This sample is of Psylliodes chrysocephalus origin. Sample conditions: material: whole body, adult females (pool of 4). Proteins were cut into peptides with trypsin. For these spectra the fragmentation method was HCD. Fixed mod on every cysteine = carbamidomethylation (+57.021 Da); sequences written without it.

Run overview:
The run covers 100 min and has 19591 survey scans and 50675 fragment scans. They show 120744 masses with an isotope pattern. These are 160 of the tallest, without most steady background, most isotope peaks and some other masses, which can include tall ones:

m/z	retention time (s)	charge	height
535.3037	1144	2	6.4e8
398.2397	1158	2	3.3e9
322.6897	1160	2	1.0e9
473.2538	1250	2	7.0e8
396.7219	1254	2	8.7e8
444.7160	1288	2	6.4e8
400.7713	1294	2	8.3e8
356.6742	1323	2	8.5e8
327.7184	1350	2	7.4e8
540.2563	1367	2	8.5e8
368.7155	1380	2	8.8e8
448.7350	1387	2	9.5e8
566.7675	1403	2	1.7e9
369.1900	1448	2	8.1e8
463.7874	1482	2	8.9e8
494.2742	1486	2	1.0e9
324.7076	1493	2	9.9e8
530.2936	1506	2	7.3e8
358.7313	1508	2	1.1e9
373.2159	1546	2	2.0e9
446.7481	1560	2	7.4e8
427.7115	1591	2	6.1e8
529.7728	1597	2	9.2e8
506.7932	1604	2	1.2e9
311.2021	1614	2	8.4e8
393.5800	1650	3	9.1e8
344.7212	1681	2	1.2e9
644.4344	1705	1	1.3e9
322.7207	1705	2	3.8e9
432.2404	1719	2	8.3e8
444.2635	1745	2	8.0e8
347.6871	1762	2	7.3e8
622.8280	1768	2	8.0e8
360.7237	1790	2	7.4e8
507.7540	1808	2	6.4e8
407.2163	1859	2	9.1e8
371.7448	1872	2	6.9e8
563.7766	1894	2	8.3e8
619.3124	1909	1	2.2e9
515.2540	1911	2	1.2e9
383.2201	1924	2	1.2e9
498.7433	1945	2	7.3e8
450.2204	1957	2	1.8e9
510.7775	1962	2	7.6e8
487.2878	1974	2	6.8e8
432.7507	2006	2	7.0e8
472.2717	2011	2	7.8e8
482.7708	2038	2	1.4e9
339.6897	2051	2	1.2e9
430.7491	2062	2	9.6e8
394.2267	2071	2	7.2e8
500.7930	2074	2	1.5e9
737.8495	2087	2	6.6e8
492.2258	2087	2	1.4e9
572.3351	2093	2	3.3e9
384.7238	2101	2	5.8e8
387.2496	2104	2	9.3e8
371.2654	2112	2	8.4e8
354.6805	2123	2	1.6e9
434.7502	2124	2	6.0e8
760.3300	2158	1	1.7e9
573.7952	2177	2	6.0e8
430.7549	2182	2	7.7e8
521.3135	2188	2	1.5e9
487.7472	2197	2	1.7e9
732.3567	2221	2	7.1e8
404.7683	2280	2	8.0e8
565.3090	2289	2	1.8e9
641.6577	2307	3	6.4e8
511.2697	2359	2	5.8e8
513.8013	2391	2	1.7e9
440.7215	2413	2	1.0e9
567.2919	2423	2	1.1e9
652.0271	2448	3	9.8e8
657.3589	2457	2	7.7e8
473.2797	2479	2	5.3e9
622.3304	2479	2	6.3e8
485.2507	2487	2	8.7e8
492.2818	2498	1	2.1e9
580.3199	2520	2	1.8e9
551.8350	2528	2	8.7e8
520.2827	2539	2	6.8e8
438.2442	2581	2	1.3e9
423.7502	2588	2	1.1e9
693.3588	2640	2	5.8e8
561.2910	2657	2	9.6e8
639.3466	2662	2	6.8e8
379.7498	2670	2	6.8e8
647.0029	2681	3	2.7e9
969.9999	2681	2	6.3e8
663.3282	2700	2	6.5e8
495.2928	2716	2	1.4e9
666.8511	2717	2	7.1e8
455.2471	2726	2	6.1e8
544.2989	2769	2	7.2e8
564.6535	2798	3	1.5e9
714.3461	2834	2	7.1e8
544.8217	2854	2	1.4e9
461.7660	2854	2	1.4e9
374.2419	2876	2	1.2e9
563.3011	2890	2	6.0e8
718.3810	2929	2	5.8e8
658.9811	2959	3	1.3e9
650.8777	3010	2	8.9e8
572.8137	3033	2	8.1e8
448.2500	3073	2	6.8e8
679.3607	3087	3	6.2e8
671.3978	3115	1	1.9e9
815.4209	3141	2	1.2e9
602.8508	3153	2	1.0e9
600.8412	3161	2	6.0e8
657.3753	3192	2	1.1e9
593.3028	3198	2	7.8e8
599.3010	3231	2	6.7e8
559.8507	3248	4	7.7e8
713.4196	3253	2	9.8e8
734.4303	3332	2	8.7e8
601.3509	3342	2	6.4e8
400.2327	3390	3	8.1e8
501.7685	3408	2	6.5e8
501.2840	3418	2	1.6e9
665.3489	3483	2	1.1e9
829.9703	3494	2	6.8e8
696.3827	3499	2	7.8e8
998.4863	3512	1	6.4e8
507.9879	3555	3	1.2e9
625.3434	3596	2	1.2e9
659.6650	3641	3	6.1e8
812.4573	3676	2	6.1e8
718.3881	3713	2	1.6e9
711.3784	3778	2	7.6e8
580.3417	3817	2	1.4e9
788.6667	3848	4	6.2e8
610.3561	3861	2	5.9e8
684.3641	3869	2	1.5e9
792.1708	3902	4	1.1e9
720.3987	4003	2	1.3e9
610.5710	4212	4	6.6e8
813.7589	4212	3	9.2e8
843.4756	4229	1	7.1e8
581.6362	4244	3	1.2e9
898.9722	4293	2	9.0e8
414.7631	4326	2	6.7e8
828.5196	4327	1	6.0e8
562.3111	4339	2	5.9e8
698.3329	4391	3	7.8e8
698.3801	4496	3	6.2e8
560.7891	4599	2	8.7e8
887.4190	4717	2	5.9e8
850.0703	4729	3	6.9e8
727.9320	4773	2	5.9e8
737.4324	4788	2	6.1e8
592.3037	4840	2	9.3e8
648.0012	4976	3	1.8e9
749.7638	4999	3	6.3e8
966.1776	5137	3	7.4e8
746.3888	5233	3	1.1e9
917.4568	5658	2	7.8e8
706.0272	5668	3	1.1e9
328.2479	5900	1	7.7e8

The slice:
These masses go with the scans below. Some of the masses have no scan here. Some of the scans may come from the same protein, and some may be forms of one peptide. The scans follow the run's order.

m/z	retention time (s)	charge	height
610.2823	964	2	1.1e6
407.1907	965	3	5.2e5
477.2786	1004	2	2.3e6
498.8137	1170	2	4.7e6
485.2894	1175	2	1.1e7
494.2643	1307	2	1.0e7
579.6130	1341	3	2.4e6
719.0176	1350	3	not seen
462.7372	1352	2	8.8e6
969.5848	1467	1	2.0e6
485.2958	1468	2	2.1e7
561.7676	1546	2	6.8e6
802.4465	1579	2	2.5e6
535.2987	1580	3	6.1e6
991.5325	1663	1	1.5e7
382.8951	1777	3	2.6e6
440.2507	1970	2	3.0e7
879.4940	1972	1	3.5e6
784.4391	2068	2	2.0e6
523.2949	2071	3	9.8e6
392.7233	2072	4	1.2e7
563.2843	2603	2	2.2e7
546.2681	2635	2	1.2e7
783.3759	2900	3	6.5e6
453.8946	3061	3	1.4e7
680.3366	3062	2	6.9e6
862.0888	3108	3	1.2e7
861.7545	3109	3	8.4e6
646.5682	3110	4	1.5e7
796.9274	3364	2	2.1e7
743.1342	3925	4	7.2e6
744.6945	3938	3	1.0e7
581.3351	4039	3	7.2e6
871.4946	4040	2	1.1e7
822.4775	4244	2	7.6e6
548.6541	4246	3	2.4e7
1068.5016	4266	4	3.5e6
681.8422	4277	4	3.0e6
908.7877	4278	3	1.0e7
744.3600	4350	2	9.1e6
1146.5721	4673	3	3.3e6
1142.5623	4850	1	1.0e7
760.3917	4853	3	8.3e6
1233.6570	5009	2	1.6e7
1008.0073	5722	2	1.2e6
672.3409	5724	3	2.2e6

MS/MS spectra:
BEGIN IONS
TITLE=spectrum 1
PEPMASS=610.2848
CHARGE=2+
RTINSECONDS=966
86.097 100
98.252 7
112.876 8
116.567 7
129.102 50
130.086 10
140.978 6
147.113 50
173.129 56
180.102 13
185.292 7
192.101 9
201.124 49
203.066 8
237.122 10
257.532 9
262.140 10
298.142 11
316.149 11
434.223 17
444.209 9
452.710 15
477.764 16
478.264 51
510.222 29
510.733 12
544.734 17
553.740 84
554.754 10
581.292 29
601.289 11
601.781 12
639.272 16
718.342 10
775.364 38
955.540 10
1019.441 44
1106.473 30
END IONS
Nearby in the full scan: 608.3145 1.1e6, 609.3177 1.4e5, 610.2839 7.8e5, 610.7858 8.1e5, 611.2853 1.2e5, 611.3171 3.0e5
Peak annotations: {"147.11": "y1", "262.14": "y2", "434.22": "y4", "581.29": "y5", "718.34": "y6", "775.36": "y7", "452.71": "y8^2", "1019.44": "y9", "510.22": "y9^2", "1106.47": "y10", "553.74": "y10^2", "201.12": "b2", "316.15": "b3", "639.27": "b6", "129.10": "y1-H2O", "130.09": "y1-NH3", "544.73": "y10-H2O^2", "298.14": "b3-H2O", "173.13": "a2", "203.07": "int(SD)", "86.10": "imm L/I"}
ID: LSDEGHFATDK
P(correct): 0.99
Other possibilities: none in contention

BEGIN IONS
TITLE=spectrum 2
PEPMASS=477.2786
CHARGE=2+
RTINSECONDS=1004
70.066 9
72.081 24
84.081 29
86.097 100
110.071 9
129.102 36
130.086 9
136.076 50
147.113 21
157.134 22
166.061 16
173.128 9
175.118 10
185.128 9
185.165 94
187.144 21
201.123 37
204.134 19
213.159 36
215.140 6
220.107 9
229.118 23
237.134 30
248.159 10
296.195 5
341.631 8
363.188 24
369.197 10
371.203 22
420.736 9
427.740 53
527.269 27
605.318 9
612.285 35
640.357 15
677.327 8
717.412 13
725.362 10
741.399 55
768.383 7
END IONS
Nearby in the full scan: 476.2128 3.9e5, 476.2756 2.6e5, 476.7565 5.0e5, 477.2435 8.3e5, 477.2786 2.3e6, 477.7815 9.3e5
Peak annotations: {"175.12": "y1", "527.27": "y4", "640.36": "y5", "741.40": "y6", "371.20": "y6^2", "420.74": "y7^2", "213.16": "b2", "296.20": "b3-H2O", "185.17": "a2", "173.13": "int(VT-CO)", "187.14": "int(TL-CO)", "201.12": "int(VT)", "215.14": "int(TL)", "72.08": "imm V", "86.10": "imm L/I", "110.07": "imm H"}
ID: LVTLTNHR
P(correct): 0.99
Other possibilities: none in contention

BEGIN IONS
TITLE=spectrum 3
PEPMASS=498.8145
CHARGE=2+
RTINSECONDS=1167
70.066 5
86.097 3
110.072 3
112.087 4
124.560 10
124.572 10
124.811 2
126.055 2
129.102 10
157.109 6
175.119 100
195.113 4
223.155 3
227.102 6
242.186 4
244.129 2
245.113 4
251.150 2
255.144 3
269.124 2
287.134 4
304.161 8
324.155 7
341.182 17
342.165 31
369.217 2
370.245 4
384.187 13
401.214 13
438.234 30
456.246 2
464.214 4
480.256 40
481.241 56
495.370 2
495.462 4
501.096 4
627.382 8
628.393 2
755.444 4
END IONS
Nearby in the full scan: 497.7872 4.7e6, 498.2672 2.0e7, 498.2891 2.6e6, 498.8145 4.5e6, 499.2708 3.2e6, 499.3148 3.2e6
Peak annotations: {"175.12": "y1", "304.16": "y2", "627.38": "y5", "755.44": "y6", "242.19": "b2", "370.25": "b3", "157.11": "y1-H2O", "287.13": "y2-NH3", "369.22": "y6-H2O^2", "70.07": "imm P", "86.10": "imm L/I", "112.09": "imm R-NH3"}
ID: LKQPLLER
P(correct): 0.35
Other possibilities: none in contention

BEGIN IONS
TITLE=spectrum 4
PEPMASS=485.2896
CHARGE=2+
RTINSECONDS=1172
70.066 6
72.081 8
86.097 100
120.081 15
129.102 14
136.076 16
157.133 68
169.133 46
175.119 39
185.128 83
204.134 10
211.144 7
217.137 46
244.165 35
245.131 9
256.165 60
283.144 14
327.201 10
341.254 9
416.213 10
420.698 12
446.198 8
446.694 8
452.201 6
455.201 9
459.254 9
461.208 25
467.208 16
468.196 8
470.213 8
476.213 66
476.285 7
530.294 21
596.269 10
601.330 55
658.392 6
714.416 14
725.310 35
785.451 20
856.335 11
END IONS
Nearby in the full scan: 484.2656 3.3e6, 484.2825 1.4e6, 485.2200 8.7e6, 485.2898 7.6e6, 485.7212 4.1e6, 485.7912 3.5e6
Peak annotations: {"244.17": "y2", "459.25": "y4", "530.29": "y5", "601.33": "y6", "714.42": "y7", "785.45": "y8", "185.13": "b2", "256.17": "b3", "129.10": "y1-H2O", "157.13": "a2", "476.29": "p-H2O^2", "327.20": "int(AAIA)", "70.07": "imm P", "86.10": "imm L/I"}
ID: LAAIAASQPK
P(correct): 0.99
Other possibilities: none in contention

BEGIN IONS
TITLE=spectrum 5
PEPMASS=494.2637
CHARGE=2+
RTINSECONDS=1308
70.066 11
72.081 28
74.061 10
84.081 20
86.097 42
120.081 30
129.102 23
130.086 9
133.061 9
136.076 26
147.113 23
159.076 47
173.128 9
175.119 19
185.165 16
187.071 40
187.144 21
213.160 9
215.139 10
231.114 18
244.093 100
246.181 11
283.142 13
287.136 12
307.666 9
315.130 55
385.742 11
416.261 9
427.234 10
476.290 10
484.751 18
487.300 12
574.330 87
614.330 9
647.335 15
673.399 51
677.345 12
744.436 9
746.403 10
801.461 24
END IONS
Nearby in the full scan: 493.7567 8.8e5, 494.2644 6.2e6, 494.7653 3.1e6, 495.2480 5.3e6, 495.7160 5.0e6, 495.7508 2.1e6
Peak annotations: {"175.12": "y1", "416.26": "y3", "487.30": "y4", "574.33": "y5", "673.40": "y6", "744.44": "y7", "801.46": "y8", "187.07": "b2", "244.09": "b3", "315.13": "b4", "159.08": "a2", "287.14": "a4", "72.08": "imm V", "86.10": "imm L/I"}
ID: DAGAVSALQR
P(correct): 0.99
Other possibilities: none in contention

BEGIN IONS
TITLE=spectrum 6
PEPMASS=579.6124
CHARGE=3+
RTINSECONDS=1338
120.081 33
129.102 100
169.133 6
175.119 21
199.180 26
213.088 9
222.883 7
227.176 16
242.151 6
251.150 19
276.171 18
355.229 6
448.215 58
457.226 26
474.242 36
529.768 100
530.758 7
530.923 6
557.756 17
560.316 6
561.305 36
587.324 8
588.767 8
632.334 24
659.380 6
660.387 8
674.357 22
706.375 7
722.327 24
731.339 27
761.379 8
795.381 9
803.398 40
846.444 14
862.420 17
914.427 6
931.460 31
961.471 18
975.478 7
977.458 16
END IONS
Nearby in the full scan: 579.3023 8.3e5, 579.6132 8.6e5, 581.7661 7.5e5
Peak annotations: {"175.12": "y1", "448.22": "y4", "561.31": "y5", "632.33": "y6", "761.38": "y7", "862.42": "y8", "977.46": "y9", "557.76": "y10^2", "731.34": "y13^2", "795.38": "y14^2", "276.17": "b2", "588.77": "b10^2", "722.33": "y13-H2O^2", "242.15": "int(AIG)", "120.08": "imm F"}
ID: FKEFAHDTEAIGSER
P(correct): 0.99
Other possibilities: none in contention

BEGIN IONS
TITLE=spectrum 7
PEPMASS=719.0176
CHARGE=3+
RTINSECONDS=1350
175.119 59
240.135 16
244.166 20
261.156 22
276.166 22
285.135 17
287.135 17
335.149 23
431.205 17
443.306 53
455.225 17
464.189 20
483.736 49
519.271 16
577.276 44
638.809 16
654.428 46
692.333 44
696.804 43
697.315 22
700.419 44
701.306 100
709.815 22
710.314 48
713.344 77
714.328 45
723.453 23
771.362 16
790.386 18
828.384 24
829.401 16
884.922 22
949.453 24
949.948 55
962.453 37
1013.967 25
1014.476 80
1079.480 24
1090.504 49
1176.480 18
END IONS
Peak annotations: {"175.12": "y1", "335.15": "y2", "464.19": "y3", "577.28": "y4", "714.33": "y5", "431.21": "y6^2", "962.45": "y7", "1090.50": "y8", "692.33": "y11^2", "771.36": "y13^2", "828.38": "y14^2", "884.92": "y15^2", "949.45": "y16^2", "1013.97": "y17^2", "455.23": "b8^2", "483.74": "b9^2", "697.32": "y5-NH3", "240.14": "b2-H2O", "638.81": "b12-H2O^2", "713.34": "p-NH3^3", "285.14": "int(FH)"}
ID: KEELNSAHGVQTFHIECR
P(correct): 0.99
Other possibilities: none in contention

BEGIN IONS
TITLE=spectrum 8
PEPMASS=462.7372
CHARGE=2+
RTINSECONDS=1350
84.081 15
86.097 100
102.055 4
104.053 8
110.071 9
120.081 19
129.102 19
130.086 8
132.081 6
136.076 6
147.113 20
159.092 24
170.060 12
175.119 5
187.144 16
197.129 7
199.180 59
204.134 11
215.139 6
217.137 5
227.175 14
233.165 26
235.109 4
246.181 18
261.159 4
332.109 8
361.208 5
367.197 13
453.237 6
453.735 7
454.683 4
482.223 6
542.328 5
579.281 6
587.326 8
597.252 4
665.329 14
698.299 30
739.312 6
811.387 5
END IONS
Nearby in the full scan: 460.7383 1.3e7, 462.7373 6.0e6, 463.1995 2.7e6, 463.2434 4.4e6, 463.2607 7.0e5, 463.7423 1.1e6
Peak annotations: {"147.11": "y1", "204.13": "y2", "367.20": "y3", "482.22": "y4", "597.25": "y5", "698.30": "y6", "811.39": "y7", "227.18": "b2", "129.10": "y1-H2O", "130.09": "y1-NH3", "199.18": "a2", "453.74": "p-H2O^2", "187.14": "int(LT-CO)", "197.13": "int(LT-H2O)", "215.14": "int(LT)", "332.11": "int(TDD)", "84.08": "imm K-NH3", "86.10": "imm L/I", "136.08": "imm Y"}
ID: LLTDDYGK
P(correct): 0.99
Other possibilities: none in contention

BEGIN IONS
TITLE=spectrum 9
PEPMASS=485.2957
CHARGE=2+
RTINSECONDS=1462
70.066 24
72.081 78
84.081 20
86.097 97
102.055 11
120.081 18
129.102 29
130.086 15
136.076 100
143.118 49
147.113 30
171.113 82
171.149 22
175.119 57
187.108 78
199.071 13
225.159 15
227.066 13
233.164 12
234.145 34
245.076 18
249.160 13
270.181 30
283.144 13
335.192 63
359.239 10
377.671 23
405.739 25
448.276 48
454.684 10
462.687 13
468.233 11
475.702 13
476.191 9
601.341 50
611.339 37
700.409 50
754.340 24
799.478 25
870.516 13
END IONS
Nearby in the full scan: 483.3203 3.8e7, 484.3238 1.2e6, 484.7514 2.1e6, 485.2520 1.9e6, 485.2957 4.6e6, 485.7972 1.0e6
Peak annotations: {"175.12": "y1", "359.24": "y3", "601.34": "y5", "700.41": "y6", "799.48": "y7", "870.52": "y8", "171.11": "b2", "270.18": "b3", "143.12": "a2", "72.08": "imm V", "86.10": "imm L/I"}
ID: VAVVNQLAR
P(correct): 0.99
Other possibilities: none in contention

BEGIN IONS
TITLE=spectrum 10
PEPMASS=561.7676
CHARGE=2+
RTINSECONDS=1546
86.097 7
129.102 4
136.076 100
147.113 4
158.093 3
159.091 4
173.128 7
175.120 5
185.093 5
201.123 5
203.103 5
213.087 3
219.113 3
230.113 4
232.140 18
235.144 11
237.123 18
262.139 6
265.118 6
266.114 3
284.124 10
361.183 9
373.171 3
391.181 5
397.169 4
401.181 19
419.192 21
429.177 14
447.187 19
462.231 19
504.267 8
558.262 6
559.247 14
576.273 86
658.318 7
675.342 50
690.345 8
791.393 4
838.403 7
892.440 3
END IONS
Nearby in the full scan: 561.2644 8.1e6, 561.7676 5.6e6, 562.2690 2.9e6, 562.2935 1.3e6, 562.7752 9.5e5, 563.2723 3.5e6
Peak annotations: {"147.11": "y1", "262.14": "y2", "391.18": "y3", "504.27": "y4", "690.35": "y5", "791.39": "y6", "892.44": "y7", "129.10": "y1-H2O", "373.17": "y3-H2O", "213.09": "b2-H2O", "203.10": "a2", "86.10": "imm L/I", "159.09": "imm W"}
ID: ETTTWIEDK
P(correct): 0.90
Other possibilities: none in contention

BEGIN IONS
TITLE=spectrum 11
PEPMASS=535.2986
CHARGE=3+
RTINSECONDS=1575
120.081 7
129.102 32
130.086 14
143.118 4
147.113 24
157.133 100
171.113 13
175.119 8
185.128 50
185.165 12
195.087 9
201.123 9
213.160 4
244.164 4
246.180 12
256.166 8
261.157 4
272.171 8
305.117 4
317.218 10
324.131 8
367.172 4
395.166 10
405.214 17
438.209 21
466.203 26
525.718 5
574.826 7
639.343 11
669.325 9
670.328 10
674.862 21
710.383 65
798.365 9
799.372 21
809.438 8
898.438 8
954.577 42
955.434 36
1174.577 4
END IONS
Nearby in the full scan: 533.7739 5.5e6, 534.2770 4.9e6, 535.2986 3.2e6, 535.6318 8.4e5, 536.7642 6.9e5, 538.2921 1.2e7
Peak annotations: {"147.11": "y1", "246.18": "y2", "317.22": "y3", "574.83": "y11^2", "639.34": "y12^2", "674.86": "y13^2", "710.38": "y14^2", "185.13": "b2", "256.17": "b3", "129.10": "y1-H2O", "130.09": "y1-NH3", "157.13": "a2", "143.12": "int(VA-CO)", "171.11": "int(VA)", "195.09": "int(GH)", "324.13": "int(EGH)", "395.17": "int(AEGH)"}
ID: ALAAEGHPLAEQVAVK
P(correct): 0.99
Other possibilities: none in contention

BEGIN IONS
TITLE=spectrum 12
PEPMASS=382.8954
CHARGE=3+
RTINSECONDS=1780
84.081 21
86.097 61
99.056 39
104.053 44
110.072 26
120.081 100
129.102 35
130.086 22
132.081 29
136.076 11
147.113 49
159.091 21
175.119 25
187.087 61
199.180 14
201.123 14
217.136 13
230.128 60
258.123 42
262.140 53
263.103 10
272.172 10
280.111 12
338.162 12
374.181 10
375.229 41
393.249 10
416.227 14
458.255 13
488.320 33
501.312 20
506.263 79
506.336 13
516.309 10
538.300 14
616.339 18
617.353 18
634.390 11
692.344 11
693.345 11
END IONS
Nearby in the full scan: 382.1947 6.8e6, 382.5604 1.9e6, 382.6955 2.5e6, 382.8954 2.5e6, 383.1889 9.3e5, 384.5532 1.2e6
Peak annotations: {"175.12": "y1", "375.23": "y3", "488.32": "y4", "84.08": "imm K-NH3", "86.10": "imm L/I", "120.08": "imm F"}
ID: FKGEPVLSLR as its M+1 isotope
P(correct): 0.50
Other possibilities: none in contention

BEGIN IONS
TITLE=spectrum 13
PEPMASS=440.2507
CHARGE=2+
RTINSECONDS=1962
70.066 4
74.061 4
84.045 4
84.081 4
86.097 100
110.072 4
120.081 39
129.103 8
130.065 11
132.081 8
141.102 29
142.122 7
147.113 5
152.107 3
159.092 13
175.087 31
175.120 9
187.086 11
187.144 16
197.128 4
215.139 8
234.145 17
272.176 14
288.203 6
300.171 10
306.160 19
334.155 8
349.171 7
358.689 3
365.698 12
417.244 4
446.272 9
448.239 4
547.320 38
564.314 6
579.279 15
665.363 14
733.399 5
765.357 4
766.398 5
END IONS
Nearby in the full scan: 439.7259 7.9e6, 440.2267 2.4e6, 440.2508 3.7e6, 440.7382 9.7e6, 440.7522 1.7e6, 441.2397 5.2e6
Peak annotations: {"175.12": "y1", "288.20": "y2", "417.24": "y3", "564.31": "y4", "665.36": "y5", "215.14": "b2", "197.13": "b2-H2O", "187.14": "a2", "74.06": "imm T", "84.05": "imm E-H2O", "86.10": "imm L/I", "120.08": "imm F"}
ID: LTTFELR
P(correct): 0.99
Other possibilities: none in contention
Likely also present: IWMVDSK (2+), giving y1 147.11, y2 234.15, b2 300.17, y3 349.17, y4 448.24, y5 579.28, y6 765.36

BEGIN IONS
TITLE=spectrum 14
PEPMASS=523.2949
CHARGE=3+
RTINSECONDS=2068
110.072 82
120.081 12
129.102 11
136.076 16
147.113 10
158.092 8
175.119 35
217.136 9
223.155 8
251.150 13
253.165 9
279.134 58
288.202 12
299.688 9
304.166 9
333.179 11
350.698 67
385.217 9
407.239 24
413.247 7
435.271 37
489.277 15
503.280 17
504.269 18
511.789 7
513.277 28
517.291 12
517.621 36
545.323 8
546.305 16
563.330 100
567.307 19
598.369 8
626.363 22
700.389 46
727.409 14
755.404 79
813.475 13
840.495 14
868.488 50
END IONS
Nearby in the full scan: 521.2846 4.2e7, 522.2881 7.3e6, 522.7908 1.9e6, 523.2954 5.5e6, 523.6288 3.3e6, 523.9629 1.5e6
Peak annotations: {"175.12": "y1", "288.20": "y2", "435.27": "y3", "563.33": "y4", "700.39": "y5", "350.70": "y5^2", "813.48": "y6", "407.24": "y6^2", "385.22": "b3", "513.28": "b4", "626.36": "b5", "755.40": "b6", "868.49": "b7", "503.28": "b8^2", "567.31": "b9^2", "158.09": "y1-NH3", "545.32": "y4-H2O", "546.31": "y4-NH3", "253.17": "b2-NH3", "598.37": "a5", "727.41": "a6", "840.50": "a7", "517.29": "p-H2O^3", "517.62": "p-NH3^3", "223.16": "int(LH-CO)", "251.15": "int(LH)", "110.07": "imm H", "120.08": "imm F"}
ID: LRDQLELHQFLR
P(correct): 0.99
Other possibilities: none in contention

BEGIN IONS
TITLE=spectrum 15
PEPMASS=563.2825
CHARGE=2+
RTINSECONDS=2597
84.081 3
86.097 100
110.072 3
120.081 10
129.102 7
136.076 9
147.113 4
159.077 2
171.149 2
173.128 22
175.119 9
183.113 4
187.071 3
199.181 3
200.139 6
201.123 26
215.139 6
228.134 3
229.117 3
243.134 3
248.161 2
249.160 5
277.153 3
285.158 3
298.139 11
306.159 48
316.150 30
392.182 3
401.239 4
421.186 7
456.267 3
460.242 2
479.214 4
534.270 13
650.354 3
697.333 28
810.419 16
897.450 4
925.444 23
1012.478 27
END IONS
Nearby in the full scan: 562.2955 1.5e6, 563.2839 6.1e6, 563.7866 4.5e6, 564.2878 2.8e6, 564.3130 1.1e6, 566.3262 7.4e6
Peak annotations: {"175.12": "y1", "306.16": "y2", "421.19": "y3", "534.27": "y4", "697.33": "y5", "810.42": "y6", "925.44": "y7", "1012.48": "y8", "201.12": "b2", "316.15": "b3", "183.11": "b2-H2O", "298.14": "b3-H2O", "173.13": "a2", "229.12": "int(DL)", "249.16": "int(LY-CO)", "277.15": "int(LY)", "392.18": "int(DLY)", "479.21": "int(SDLY)", "86.10": "imm L/I", "136.08": "imm Y"}
ID: ISDLYIDMR
P(correct): 0.99
Other possibilities: none in contention

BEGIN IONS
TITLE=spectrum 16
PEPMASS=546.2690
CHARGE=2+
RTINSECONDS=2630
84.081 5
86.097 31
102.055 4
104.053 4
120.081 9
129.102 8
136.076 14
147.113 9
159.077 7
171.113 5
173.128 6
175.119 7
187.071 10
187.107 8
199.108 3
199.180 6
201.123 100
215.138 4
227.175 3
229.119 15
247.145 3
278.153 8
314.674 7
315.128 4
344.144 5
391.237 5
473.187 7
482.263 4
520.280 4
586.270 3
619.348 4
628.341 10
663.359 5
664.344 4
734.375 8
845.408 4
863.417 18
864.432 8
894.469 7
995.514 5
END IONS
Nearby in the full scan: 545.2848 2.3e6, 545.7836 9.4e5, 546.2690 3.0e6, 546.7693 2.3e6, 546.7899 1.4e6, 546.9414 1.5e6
Peak annotations: {"147.11": "y1", "278.15": "y2", "391.24": "y3", "520.28": "y4", "619.35": "y5", "734.38": "y6", "863.42": "y7", "229.12": "b2", "473.19": "b4", "129.10": "y1-H2O", "845.41": "y7-H2O", "201.12": "a2", "344.14": "int(EDV)", "84.08": "imm K-NH3", "86.10": "imm L/I", "102.06": "imm E", "104.05": "imm M"}
ID: DIEDVEIMK
P(correct): 0.99
Other possibilities: none in contention

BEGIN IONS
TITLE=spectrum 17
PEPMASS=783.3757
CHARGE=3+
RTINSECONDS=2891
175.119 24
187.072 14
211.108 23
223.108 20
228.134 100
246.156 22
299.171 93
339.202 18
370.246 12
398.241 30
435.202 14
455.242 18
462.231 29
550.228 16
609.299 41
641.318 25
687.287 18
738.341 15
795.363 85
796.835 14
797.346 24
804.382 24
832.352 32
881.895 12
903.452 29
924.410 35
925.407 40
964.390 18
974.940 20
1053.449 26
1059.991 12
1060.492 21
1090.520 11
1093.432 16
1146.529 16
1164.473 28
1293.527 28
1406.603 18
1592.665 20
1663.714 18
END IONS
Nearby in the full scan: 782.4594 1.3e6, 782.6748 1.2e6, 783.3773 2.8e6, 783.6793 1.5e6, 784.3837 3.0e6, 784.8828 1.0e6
Peak annotations: {"175.12": "y1", "435.20": "y3", "550.23": "y4", "687.29": "y5", "964.39": "y7", "1093.43": "y8", "1164.47": "y9", "1293.53": "y10", "1406.60": "y11", "1592.67": "y13", "796.84": "y13^2", "1663.71": "y14", "832.35": "y14^2", "881.90": "y15^2", "925.41": "y16^2", "974.94": "y17^2", "1059.99": "y19^2", "228.13": "b2", "299.17": "b3", "398.24": "b4", "211.11": "b2-NH3", "370.25": "a4", "187.07": "int(GE)", "1060.49": "y19^2 13C"}
ID: VQAVVSVAGELEAENYHDMER as its M+2 isotope
P(correct): 0.99
Other possibilities: none in contention

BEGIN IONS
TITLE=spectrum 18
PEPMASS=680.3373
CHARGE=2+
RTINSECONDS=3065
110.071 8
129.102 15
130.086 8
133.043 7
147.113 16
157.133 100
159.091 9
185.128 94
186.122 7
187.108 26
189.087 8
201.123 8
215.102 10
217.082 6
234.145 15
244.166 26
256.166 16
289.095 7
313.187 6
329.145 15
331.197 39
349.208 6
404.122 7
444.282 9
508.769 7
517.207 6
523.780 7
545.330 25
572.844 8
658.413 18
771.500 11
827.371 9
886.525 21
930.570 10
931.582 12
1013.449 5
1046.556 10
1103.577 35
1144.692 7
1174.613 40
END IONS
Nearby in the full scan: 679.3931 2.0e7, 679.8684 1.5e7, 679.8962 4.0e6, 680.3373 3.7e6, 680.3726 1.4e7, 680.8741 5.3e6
Peak annotations: {"147.11": "y1", "234.15": "y2", "508.77": "y8^2", "827.37": "b7", "1013.45": "b8", "129.10": "y1-H2O", "130.09": "y1-NH3", "201.12": "a2", "110.07": "imm H", "159.09": "imm W"}
ID: DLDHFQAWLSK
P(correct): 0.90
Other possibilities: none in contention
Likely also present: ALAGCDLLTISPK (2+), giving b2 185.13, y2 244.17, b3 256.17, b4 313.19, y3 331.20, y4 444.28, y5 545.33, y6 658.41, y7 771.50, y8 886.53, y9 1046.56, y10 1103.58, y11 1174.61

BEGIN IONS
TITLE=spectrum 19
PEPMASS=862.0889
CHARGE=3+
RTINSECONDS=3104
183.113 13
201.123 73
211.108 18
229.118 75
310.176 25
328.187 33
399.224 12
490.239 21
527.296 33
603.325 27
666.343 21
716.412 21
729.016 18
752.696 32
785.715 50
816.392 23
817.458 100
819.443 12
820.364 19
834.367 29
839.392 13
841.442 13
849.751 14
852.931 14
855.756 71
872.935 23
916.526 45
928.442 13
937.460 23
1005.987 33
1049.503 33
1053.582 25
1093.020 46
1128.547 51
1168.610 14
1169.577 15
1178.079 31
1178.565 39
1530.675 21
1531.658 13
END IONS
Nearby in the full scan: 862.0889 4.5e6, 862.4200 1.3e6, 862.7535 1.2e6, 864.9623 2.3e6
Peak annotations: {"490.24": "y3", "603.33": "y4", "716.41": "y5", "817.46": "y6", "916.53": "y7", "1053.58": "y8", "527.30": "y8^2", "1168.61": "y9", "666.34": "y10^2", "816.39": "y13^2", "872.94": "y14^2", "937.46": "y15^2", "1005.99": "y16^2", "1049.50": "y17^2", "1093.02": "y18^2", "1128.55": "y19^2", "752.70": "y19^3", "1178.08": "y20^2", "785.72": "y20^3", "229.12": "b2", "328.19": "b3", "399.22": "b4", "839.39": "b8", "1530.68": "b14", "834.37": "b15^2", "211.11": "b2-H2O", "310.18": "b3-H2O", "201.12": "a2", "855.76": "p-H2O^3"}
ID: EVVASSHELGQDYDHVTLLWER as its M+1 isotope
P(correct): 0.99
Other possibilities: none in contention

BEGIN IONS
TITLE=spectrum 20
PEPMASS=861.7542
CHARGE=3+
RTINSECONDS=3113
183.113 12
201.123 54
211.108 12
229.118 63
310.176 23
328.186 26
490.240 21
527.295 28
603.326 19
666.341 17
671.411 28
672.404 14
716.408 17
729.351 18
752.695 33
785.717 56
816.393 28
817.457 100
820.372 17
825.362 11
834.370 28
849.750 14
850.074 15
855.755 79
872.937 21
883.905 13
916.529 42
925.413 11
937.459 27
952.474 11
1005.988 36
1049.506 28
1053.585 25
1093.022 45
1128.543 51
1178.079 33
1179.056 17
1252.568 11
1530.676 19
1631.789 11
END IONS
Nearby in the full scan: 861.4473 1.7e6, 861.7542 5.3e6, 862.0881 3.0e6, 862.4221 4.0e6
Peak annotations: {"490.24": "y3", "603.33": "y4", "716.41": "y5", "817.46": "y6", "916.53": "y7", "1053.59": "y8", "527.30": "y8^2", "666.34": "y10^2", "1631.79": "y13", "816.39": "y13^2", "872.94": "y14^2", "937.46": "y15^2", "1005.99": "y16^2", "1049.51": "y17^2", "1093.02": "y18^2", "1128.54": "y19^2", "752.70": "y19^3", "1178.08": "y20^2", "785.72": "y20^3", "229.12": "b2", "328.19": "b3", "952.47": "b9", "1530.68": "b14", "834.37": "b15^2", "883.91": "b16^2", "211.11": "b2-H2O", "310.18": "b3-H2O", "825.36": "b15-H2O^2", "925.41": "b17-H2O^2", "201.12": "a2", "855.76": "p-H2O^3"}
ID: EVVASSHELGQDYDHVTLLWER
P(correct): 0.99
Other possibilities: none in contention

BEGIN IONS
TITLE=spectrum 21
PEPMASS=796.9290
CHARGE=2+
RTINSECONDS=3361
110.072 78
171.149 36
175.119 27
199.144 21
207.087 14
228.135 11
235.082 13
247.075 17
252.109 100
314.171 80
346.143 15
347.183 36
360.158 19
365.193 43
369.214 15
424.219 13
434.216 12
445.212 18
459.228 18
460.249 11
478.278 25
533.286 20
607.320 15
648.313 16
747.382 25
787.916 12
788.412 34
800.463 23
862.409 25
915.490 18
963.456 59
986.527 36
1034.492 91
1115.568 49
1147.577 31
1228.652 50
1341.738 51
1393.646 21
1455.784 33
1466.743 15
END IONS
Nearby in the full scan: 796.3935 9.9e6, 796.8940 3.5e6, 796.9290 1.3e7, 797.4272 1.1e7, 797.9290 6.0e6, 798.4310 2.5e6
Peak annotations: {"175.12": "y1", "460.25": "y4", "800.46": "y7", "915.49": "y8", "986.53": "y9", "1115.57": "y10", "1228.65": "y11", "1341.74": "y12", "1455.78": "y13", "252.11": "b2", "365.19": "b3", "478.28": "b4", "607.32": "b5", "235.08": "b2-NH3", "347.18": "b3-H2O", "787.92": "p-H2O^2", "788.41": "p-NH3^2", "228.14": "int(NL)", "110.07": "imm H"}
ID: HNLLEADINILGDR
P(correct): 0.90
Other possibilities: none in contention
Likely also present: VVDMLATDVDVVCR (2+), giving b2 199.14, b3 314.17, y3 434.22, b4 445.21, y4 533.29, y5 648.31, y6 747.38, y7 862.41, y8 963.46, y9 1034.49, y10 1147.58, y12 1393.65

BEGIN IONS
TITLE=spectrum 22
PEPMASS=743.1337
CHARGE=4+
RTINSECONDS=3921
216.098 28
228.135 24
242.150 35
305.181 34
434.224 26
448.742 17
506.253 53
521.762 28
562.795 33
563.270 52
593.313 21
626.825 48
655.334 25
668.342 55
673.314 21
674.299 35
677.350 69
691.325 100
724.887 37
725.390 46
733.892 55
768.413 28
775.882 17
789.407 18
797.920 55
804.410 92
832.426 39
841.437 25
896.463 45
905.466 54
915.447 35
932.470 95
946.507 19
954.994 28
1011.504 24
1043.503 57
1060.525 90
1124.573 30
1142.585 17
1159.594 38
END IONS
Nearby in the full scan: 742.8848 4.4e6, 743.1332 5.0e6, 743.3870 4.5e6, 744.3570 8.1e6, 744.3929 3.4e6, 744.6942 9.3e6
Peak annotations: {"305.18": "y3", "434.22": "y4", "563.27": "y5", "691.33": "y6", "804.41": "y7", "932.47": "y8", "1060.53": "y9", "1159.59": "y10", "655.33": "b5", "768.41": "b6", "896.46": "b7", "448.74": "b7^2", "1011.50": "b8", "506.25": "b8^2", "1124.57": "b9", "562.80": "b9^2", "626.83": "b10^2", "677.35": "b11^2", "733.89": "b12^2", "797.92": "b13^2", "841.44": "b14^2", "905.47": "b15^2", "954.99": "b16^2", "673.31": "y6-H2O", "674.30": "y6-NH3", "915.45": "y8-NH3", "1043.50": "y9-NH3", "521.76": "y9-H2O^2", "668.34": "b11-H2O^2", "724.89": "b12-H2O^2", "789.41": "b13-NH3^2", "832.43": "b14-H2O^2", "216.10": "int(QS)", "228.14": "int(QV)", "242.15": "int(LQ)", "725.39": "b12-H2O^2 13C"}
ID: KHQNFLQDLQTLQSQVQQIQEESAK as its M+1 isotope
P(correct): 0.99
Other possibilities: none in contention

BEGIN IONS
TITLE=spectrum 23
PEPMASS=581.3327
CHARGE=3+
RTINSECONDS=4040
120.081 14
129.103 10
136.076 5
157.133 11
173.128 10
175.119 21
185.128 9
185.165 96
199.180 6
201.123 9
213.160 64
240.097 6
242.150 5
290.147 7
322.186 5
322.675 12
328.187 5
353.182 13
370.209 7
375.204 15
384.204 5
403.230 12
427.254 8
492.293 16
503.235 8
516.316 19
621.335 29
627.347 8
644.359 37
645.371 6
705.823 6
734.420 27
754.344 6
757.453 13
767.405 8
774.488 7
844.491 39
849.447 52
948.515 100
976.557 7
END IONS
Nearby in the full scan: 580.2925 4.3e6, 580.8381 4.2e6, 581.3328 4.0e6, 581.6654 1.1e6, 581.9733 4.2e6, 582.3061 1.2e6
Peak annotations: {"175.12": "y1", "290.15": "y2", "403.23": "y3", "516.32": "y4", "757.45": "y6", "844.49": "y7", "370.21": "b3", "627.35": "y5-NH3", "240.10": "b2-NH3", "353.18": "b3-NH3", "767.41": "b7-H2O"}
ID: QQLLSQSLSLQLLDR
P(correct): 0.99
Other possibilities: none in contention

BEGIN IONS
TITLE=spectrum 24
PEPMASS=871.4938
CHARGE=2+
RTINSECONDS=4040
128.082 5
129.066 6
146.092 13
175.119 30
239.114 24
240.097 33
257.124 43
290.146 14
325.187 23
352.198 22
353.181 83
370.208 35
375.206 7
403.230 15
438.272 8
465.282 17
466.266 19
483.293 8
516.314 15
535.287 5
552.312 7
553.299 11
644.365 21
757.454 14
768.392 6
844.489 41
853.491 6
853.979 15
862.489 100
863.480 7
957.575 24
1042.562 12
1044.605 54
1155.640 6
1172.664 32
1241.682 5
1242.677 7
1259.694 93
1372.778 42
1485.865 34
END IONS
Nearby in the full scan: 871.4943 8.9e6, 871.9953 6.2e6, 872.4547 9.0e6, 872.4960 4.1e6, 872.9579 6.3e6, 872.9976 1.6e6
The same neutral mass as scan 23, at another charge and at about the same time. Shared peaks include that scan's b3, y1, y2, y3, y4, y6 and y7.
Peak annotations: {"175.12": "y1", "290.15": "y2", "403.23": "y3", "516.31": "y4", "757.45": "y6", "844.49": "y7", "957.58": "y8", "1044.61": "y9", "1172.66": "y10", "1259.69": "y11", "1372.78": "y12", "1485.87": "y13", "257.12": "b2", "370.21": "b3", "483.29": "b4", "1155.64": "y10-NH3", "1241.68": "y11-H2O", "1242.68": "y11-NH3", "239.11": "b2-H2O", "240.10": "b2-NH3", "352.20": "b3-H2O", "353.18": "b3-NH3", "465.28": "b4-H2O", "466.27": "b4-NH3", "552.31": "b5-H2O", "553.30": "b5-NH3", "768.39": "b7-NH3", "862.49": "p-H2O^2"}
ID: QQLLSQSLSLQLLDR
P(correct): 0.99
Other possibilities: none in contention

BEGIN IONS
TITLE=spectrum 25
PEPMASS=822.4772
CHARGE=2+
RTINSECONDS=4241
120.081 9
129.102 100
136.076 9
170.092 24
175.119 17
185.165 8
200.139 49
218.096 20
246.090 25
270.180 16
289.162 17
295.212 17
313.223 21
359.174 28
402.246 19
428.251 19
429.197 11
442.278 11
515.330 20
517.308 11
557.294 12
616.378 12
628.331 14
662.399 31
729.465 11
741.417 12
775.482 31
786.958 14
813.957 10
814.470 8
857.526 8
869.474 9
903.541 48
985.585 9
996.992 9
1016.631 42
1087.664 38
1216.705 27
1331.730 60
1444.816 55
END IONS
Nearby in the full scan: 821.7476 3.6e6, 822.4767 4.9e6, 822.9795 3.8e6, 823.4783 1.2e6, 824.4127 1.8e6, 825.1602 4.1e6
Peak annotations: {"175.12": "y1", "289.16": "y2", "402.25": "y3", "515.33": "y4", "662.40": "y5", "775.48": "y6", "903.54": "y7", "1016.63": "y8", "1087.66": "y9", "1216.71": "y10", "1331.73": "y11", "1444.82": "y12", "786.96": "y13^2", "200.14": "b2", "313.22": "b3", "428.25": "b4", "557.29": "b5", "628.33": "b6", "741.42": "b7", "869.47": "b8", "295.21": "b3-H2O", "813.96": "p-NH3^2", "429.20": "int(LDEA)", "120.08": "imm F"}
ID: AKLDEALQLFLLNR
P(correct): 0.99
Other possibilities: none in contention

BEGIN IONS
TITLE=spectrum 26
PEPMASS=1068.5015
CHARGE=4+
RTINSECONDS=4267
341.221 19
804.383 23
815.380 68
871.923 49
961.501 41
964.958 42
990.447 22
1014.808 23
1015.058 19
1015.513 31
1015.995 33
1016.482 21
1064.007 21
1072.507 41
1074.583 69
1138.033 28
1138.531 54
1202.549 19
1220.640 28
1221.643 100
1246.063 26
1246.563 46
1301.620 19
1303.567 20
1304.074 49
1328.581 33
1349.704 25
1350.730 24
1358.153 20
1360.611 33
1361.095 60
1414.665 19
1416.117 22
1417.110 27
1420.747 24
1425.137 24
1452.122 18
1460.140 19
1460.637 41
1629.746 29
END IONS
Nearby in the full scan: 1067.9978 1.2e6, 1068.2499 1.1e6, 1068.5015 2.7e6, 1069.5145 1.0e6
Peak annotations: {"804.38": "y8", "990.45": "y10", "1328.58": "y13", "1629.75": "y16", "815.38": "y16^2", "871.92": "y17^2", "964.96": "y18^2", "1072.51": "y20^2", "1138.03": "y21^2", "1202.55": "y22^2", "1246.06": "y23^2", "1303.57": "y24^2", "1361.10": "y25^2", "1425.14": "y26^2", "1460.64": "y27^2", "961.50": "b9", "1074.58": "b10", "1221.64": "b11", "1349.70": "b12", "1420.75": "b13", "1414.67": "b25^2", "1064.01": "y20-NH3^2", "1416.12": "y26-H2O^2", "1452.12": "y27-NH3^2", "1138.53": "y21^2 13C", "1246.56": "y23^2 13C", "1304.07": "y24^2 13C"}
ID: LKLESGGEFLFQAQN(deam)DSEMNTWISTINSHADTESAGPSR as its M+2 isotope
P(correct): 0.50
Other possibilities: LKLESGGEFLFQAQNDSEMNTWISTINSHADTESAGPSR as its M+3 isotope (0.35); LKLESGGEFLFQAQ(deam)NDSEMNTWISTINSHADTESAGPSR as its M+2 isotope (0.05)
A deamidated peptide is hard to tell from a heavier isotope of the unmodified one.

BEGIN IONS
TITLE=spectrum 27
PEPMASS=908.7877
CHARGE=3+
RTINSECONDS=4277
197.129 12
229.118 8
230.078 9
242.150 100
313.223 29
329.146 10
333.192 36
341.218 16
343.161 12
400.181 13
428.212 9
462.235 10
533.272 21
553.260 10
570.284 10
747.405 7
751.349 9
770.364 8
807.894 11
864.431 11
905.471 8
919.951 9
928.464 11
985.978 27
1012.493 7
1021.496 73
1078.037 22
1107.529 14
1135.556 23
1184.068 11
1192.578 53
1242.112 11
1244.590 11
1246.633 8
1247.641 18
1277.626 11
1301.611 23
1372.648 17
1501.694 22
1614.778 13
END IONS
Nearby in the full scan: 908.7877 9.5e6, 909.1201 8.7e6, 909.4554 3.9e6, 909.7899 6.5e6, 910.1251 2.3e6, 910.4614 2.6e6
Peak annotations: {"333.19": "y2", "462.24": "y3", "533.27": "y4", "747.41": "y6", "905.47": "y8", "1107.53": "y10", "1244.59": "y11", "1301.61": "y12", "1372.65": "y13", "1501.69": "y14", "751.35": "y14^2", "1614.78": "y15", "807.89": "y15^2", "864.43": "y16^2", "928.46": "y17^2", "985.98": "y18^2", "1021.50": "y19^2", "1078.04": "y20^2", "1135.56": "y21^2", "1192.58": "y22^2", "1242.11": "y23^2", "1277.63": "y24^2", "242.15": "b3", "341.22": "b4", "570.28": "b6", "919.95": "y17-NH3^2", "1012.49": "y19-H2O^2", "1184.07": "y22-NH3^2", "553.26": "b6-NH3", "313.22": "a4", "229.12": "int(DI)", "230.08": "int(ND)", "329.15": "int(VND)", "343.16": "int(NDI)", "400.18": "int(AVND)", "428.21": "int(IADQ)"}
ID: VAAVNDIADQLIEAGHSDSATIAEWK
P(correct): 0.99
Other possibilities: none in contention

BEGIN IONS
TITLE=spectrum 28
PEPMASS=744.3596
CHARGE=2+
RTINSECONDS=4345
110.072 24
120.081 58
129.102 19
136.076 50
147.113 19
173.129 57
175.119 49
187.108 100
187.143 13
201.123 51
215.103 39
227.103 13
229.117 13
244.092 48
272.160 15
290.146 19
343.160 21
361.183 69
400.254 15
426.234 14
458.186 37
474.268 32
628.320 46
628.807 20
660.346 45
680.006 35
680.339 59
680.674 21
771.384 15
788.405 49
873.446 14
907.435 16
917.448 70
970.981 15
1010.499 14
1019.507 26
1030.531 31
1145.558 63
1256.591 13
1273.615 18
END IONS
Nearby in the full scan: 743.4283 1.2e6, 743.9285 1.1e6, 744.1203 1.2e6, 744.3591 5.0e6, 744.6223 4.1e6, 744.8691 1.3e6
Peak annotations: {"175.12": "y1", "290.15": "y2", "361.18": "y3", "474.27": "y4", "660.35": "y5", "788.41": "y6", "917.45": "y7", "1030.53": "y8", "1145.56": "y9", "1273.62": "y10", "215.10": "b2", "343.16": "b3", "458.19": "b4", "771.38": "y6-NH3", "1256.59": "y10-NH3", "187.11": "a2", "201.12": "int(DL-CO)", "229.12": "int(DL)", "244.09": "int(QD)"}
ID: DVQDLEQWIADR
P(correct): 0.99
Other possibilities: none in contention

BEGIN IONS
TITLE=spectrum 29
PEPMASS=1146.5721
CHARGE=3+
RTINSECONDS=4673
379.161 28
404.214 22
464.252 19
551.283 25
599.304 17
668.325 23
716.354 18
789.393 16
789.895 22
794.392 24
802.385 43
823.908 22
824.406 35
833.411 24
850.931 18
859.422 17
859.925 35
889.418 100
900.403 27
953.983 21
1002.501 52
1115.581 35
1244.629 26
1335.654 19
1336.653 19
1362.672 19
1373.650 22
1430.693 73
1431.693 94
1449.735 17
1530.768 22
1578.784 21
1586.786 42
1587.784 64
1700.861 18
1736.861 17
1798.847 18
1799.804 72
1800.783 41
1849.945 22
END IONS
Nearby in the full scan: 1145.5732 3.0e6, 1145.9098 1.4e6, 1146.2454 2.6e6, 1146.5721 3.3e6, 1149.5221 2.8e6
Peak annotations: {"404.21": "y4", "551.28": "y5", "802.39": "y8", "889.42": "y9", "1002.50": "y10", "1115.58": "y11", "1244.63": "y12", "1373.65": "y13", "1430.69": "y14", "1586.79": "y16", "1362.67": "y27^2", "599.30": "b5", "1336.65": "b12", "1449.74": "b13", "1578.78": "b14", "789.90": "b14^2", "833.41": "b15^2", "1736.86": "b16", "1849.95": "b17", "953.98": "b18^2", "1431.69": "b13-H2O", "716.35": "b13-H2O^2", "824.41": "b15-H2O^2", "859.93": "b16-H2O^2", "1587.78": "y16 13C"}
ID: ILENELAAHESQ(deam)LESALGVGEELISGGHFGAEK as its M+2 isotope
P(correct): 0.85
Other possibilities: none in contention

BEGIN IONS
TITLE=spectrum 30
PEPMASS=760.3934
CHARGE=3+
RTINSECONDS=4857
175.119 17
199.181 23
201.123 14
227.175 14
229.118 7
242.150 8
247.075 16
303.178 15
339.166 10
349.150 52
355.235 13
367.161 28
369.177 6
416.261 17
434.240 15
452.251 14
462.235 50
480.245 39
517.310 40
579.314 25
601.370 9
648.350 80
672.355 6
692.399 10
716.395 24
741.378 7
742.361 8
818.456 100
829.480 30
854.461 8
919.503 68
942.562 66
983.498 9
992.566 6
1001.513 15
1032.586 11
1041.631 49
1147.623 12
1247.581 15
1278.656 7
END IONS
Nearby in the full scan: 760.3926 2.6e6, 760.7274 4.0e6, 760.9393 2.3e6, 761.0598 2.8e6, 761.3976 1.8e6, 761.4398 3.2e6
Peak annotations: {"175.12": "y1", "303.18": "y2", "416.26": "y3", "517.31": "y4", "648.35": "y5", "818.46": "y7", "919.50": "y8", "1032.59": "y9", "1147.62": "y10", "1278.66": "y11", "227.18": "b2", "355.24": "b3", "672.36": "b6", "1001.51": "b9", "1247.58": "b11", "741.38": "b7-H2O", "742.36": "b7-NH3", "854.46": "b8-H2O", "983.50": "b9-H2O", "199.18": "a2", "201.12": "int(SL)", "229.12": "int(DL)", "242.15": "int(LQ)", "247.08": "int(MD)"}
ID: ILQTTDSLEMDLTGIMTLQR
P(correct): 0.99
Other possibilities: none in contention

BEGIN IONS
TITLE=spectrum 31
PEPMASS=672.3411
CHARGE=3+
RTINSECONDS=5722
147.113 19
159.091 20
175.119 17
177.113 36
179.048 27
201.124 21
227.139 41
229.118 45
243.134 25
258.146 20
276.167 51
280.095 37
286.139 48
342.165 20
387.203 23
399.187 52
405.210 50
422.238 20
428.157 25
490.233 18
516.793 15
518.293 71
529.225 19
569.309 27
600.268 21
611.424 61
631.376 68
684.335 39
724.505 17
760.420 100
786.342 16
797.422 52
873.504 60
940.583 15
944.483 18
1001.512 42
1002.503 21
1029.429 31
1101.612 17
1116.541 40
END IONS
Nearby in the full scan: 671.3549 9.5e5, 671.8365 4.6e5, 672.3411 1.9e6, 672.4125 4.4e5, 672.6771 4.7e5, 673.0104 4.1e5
Peak annotations: {"175.12": "y1", "276.17": "y2", "405.21": "y3", "518.29": "y4", "631.38": "y5", "760.42": "y6", "873.50": "y7", "1101.61": "y9", "286.14": "b3", "529.23": "b5", "600.27": "b6", "786.34": "b7", "1029.43": "b9", "387.20": "y3-H2O", "258.15": "a3", "201.12": "int(DL-CO)", "229.12": "int(DL)", "243.13": "int(LE)", "159.09": "imm W"}
ID: DGLNEAWQDLLELIETR
P(correct): 0.99
Other possibilities: none in contention

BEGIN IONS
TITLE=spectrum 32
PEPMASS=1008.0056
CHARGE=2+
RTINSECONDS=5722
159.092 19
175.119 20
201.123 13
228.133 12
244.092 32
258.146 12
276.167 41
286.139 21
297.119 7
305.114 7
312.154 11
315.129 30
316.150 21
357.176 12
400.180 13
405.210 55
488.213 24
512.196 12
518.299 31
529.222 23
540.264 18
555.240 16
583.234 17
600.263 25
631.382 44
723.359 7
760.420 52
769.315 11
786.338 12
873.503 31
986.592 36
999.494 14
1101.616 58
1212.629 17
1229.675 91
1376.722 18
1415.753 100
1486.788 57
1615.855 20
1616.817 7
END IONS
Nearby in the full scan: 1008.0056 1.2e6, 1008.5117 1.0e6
Same neutral mass as scan 31, in a different charge state and at about the same time. Recurring here: that scan's y1, y2, y3, y4, y5, y6, y7 and y9.
Peak annotations: {"175.12": "y1", "276.17": "y2", "405.21": "y3", "518.30": "y4", "631.38": "y5", "760.42": "y6", "873.50": "y7", "986.59": "y8", "1101.62": "y9", "1229.68": "y10", "1415.75": "y11", "1486.79": "y12", "286.14": "b3", "400.18": "b4", "529.22": "b5", "600.26": "b6", "786.34": "b7", "512.20": "b5-NH3", "583.23": "b6-NH3", "769.32": "b7-NH3", "258.15": "a3", "999.49": "p-NH3^2", "228.13": "int(LN)", "244.09": "int(NE)", "297.12": "int(NEA-H2O)", "315.13": "int(NEA)", "357.18": "int(LNE)", "159.09": "imm W"}
ID: DGLNEAWQDLLELIETR
P(correct): 0.99
Other possibilities: none in contention

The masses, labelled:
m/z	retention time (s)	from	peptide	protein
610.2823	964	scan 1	LSDEGHFATDK	Spectrin beta chain (A0A9P0CIG6)
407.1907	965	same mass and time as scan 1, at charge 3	LSDEGHFATDK	Spectrin beta chain (A0A9P0CIG6)
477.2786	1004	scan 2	LVTLTNHR	Spectrin beta chain (A0A9P0CIG6)
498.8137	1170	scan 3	LKQPLLER (only a guess)	Spectrin beta chain (A0A9P0CIG6), if the peptide is right
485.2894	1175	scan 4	LAAIAASQPK	Spectrin beta chain (A0A9P0CIG6)
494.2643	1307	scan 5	DAGAVSALQR	Spectrin beta chain (A0A9P0CIG6)
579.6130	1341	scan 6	FKEFAHDTEAIGSER	Spectrin beta chain (A0A9P0CIG6)
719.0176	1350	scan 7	KEELNSAHGVQTFHIECR	Spectrin beta chain (A0A9P0CIG6)
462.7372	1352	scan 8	LLTDDYGK	Spectrin beta chain (A0A9P0CIG6)
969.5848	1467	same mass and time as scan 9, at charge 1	VAVVNQLAR	Spectrin beta chain (A0A9P0CIG6)
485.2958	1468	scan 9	VAVVNQLAR	Spectrin beta chain (A0A9P0CIG6)
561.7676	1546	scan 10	ETTTWIEDK	Spectrin beta chain (A0A9P0CIG6)
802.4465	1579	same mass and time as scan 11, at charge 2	ALAAEGHPLAEQVAVK	Spectrin beta chain (A0A9P0CIG6)
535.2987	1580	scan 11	ALAAEGHPLAEQVAVK	Spectrin beta chain (A0A9P0CIG6)
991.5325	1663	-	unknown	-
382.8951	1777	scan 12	FKGEPVLSLR as its M+1 isotope (only a guess)	Spectrin beta chain (A0A9P0CIG6), if the peptide is right
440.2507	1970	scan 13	LTTFELR	Spectrin beta chain (A0A9P0CIG6)
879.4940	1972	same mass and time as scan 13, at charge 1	LTTFELR	Spectrin beta chain (A0A9P0CIG6)
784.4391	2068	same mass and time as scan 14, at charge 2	LRDQLELHQFLR	Spectrin beta chain (A0A9P0CIG6)
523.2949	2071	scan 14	LRDQLELHQFLR	Spectrin beta chain (A0A9P0CIG6)
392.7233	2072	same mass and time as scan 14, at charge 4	LRDQLELHQFLR	Spectrin beta chain (A0A9P0CIG6)
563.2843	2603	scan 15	ISDLYIDMR	Spectrin beta chain (A0A9P0CIG6)
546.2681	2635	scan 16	DIEDVEIMK	Spectrin beta chain (A0A9P0CIG6)
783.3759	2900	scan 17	VQAVVSVAGELEAENYHDMER as its M+2 isotope	Spectrin beta chain (A0A9P0CIG6)
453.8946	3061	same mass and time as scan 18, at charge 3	DLDHFQAWLSK	Spectrin beta chain (A0A9P0CIG6)
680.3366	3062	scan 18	DLDHFQAWLSK	Spectrin beta chain (A0A9P0CIG6)
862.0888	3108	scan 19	EVVASSHELGQDYDHVTLLWER as its M+1 isotope	Spectrin beta chain (A0A9P0CIG6)
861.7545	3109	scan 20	EVVASSHELGQDYDHVTLLWER	Spectrin beta chain (A0A9P0CIG6)
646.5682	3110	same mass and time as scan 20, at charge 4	EVVASSHELGQDYDHVTLLWER	Spectrin beta chain (A0A9P0CIG6)
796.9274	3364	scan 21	HNLLEADINILGDR	Spectrin beta chain (A0A9P0CIG6)
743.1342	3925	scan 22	KHQNFLQDLQTLQSQVQQIQEESAK as its M+1 isotope	Spectrin beta chain (A0A9P0CIG6)
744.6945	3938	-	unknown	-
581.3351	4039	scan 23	QQLLSQSLSLQLLDR	Spectrin beta chain (A0A9P0CIG6)
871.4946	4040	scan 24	QQLLSQSLSLQLLDR	Spectrin beta chain (A0A9P0CIG6)
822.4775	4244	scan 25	AKLDEALQLFLLNR	Spectrin beta chain (A0A9P0CIG6)
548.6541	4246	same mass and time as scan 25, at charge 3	AKLDEALQLFLLNR	Spectrin beta chain (A0A9P0CIG6)
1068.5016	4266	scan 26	LKLESGGEFLFQAQN(deam)DSEMNTWISTINSHADTESAGPSR as its M+2 isotope (uncertain)	Spectrin beta chain (A0A9P0CIG6)
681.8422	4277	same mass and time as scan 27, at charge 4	VAAVNDIADQLIEAGHSDSATIAEWK	Spectrin beta chain (A0A9P0CIG6)
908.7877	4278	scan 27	VAAVNDIADQLIEAGHSDSATIAEWK	Spectrin beta chain (A0A9P0CIG6)
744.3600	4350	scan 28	DVQDLEQWIADR	Spectrin beta chain (A0A9P0CIG6)
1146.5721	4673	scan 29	ILENELAAHESQ(deam)LESALGVGEELISGGHFGAEK as its M+2 isotope	Spectrin beta chain (A0A9P0CIG6)
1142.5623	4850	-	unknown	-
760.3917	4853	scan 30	ILQTTDSLEMDLTGIMTLQR	Spectrin beta chain (A0A9P0CIG6)
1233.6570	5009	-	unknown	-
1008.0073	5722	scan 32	DGLNEAWQDLLELIETR	Spectrin beta chain (A0A9P0CIG6)
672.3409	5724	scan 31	DGLNEAWQDLLELIETR	Spectrin beta chain (A0A9P0CIG6)

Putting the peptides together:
- Scans 1, 2, 4, 5, 6, 7, 8, 9, 10, 11, 13, 14, 15, 16, 17, 18, 19, 20, 21, 22, 23, 24, 25, 26, 27, 28, 29, 30, 31 and 32: 27 peptides of Spectrin beta chain (PSYICH_LOCUS1264, A0A9P0CIG6). These scans cover residues 69-77, 472-492, 545-552, 564-577, 678-710, 876-884, 901-909, 944-970, 973-992, 1066-1076, 1161-1175, 1234-1244, 1270-1281, 1657-1672, 1692-1797, 1835-1869, 1992-1999, 2079-2085, 2110-2119 and 2309-2347 of its 2371 residues. Scans 3 and 12 may belong here too.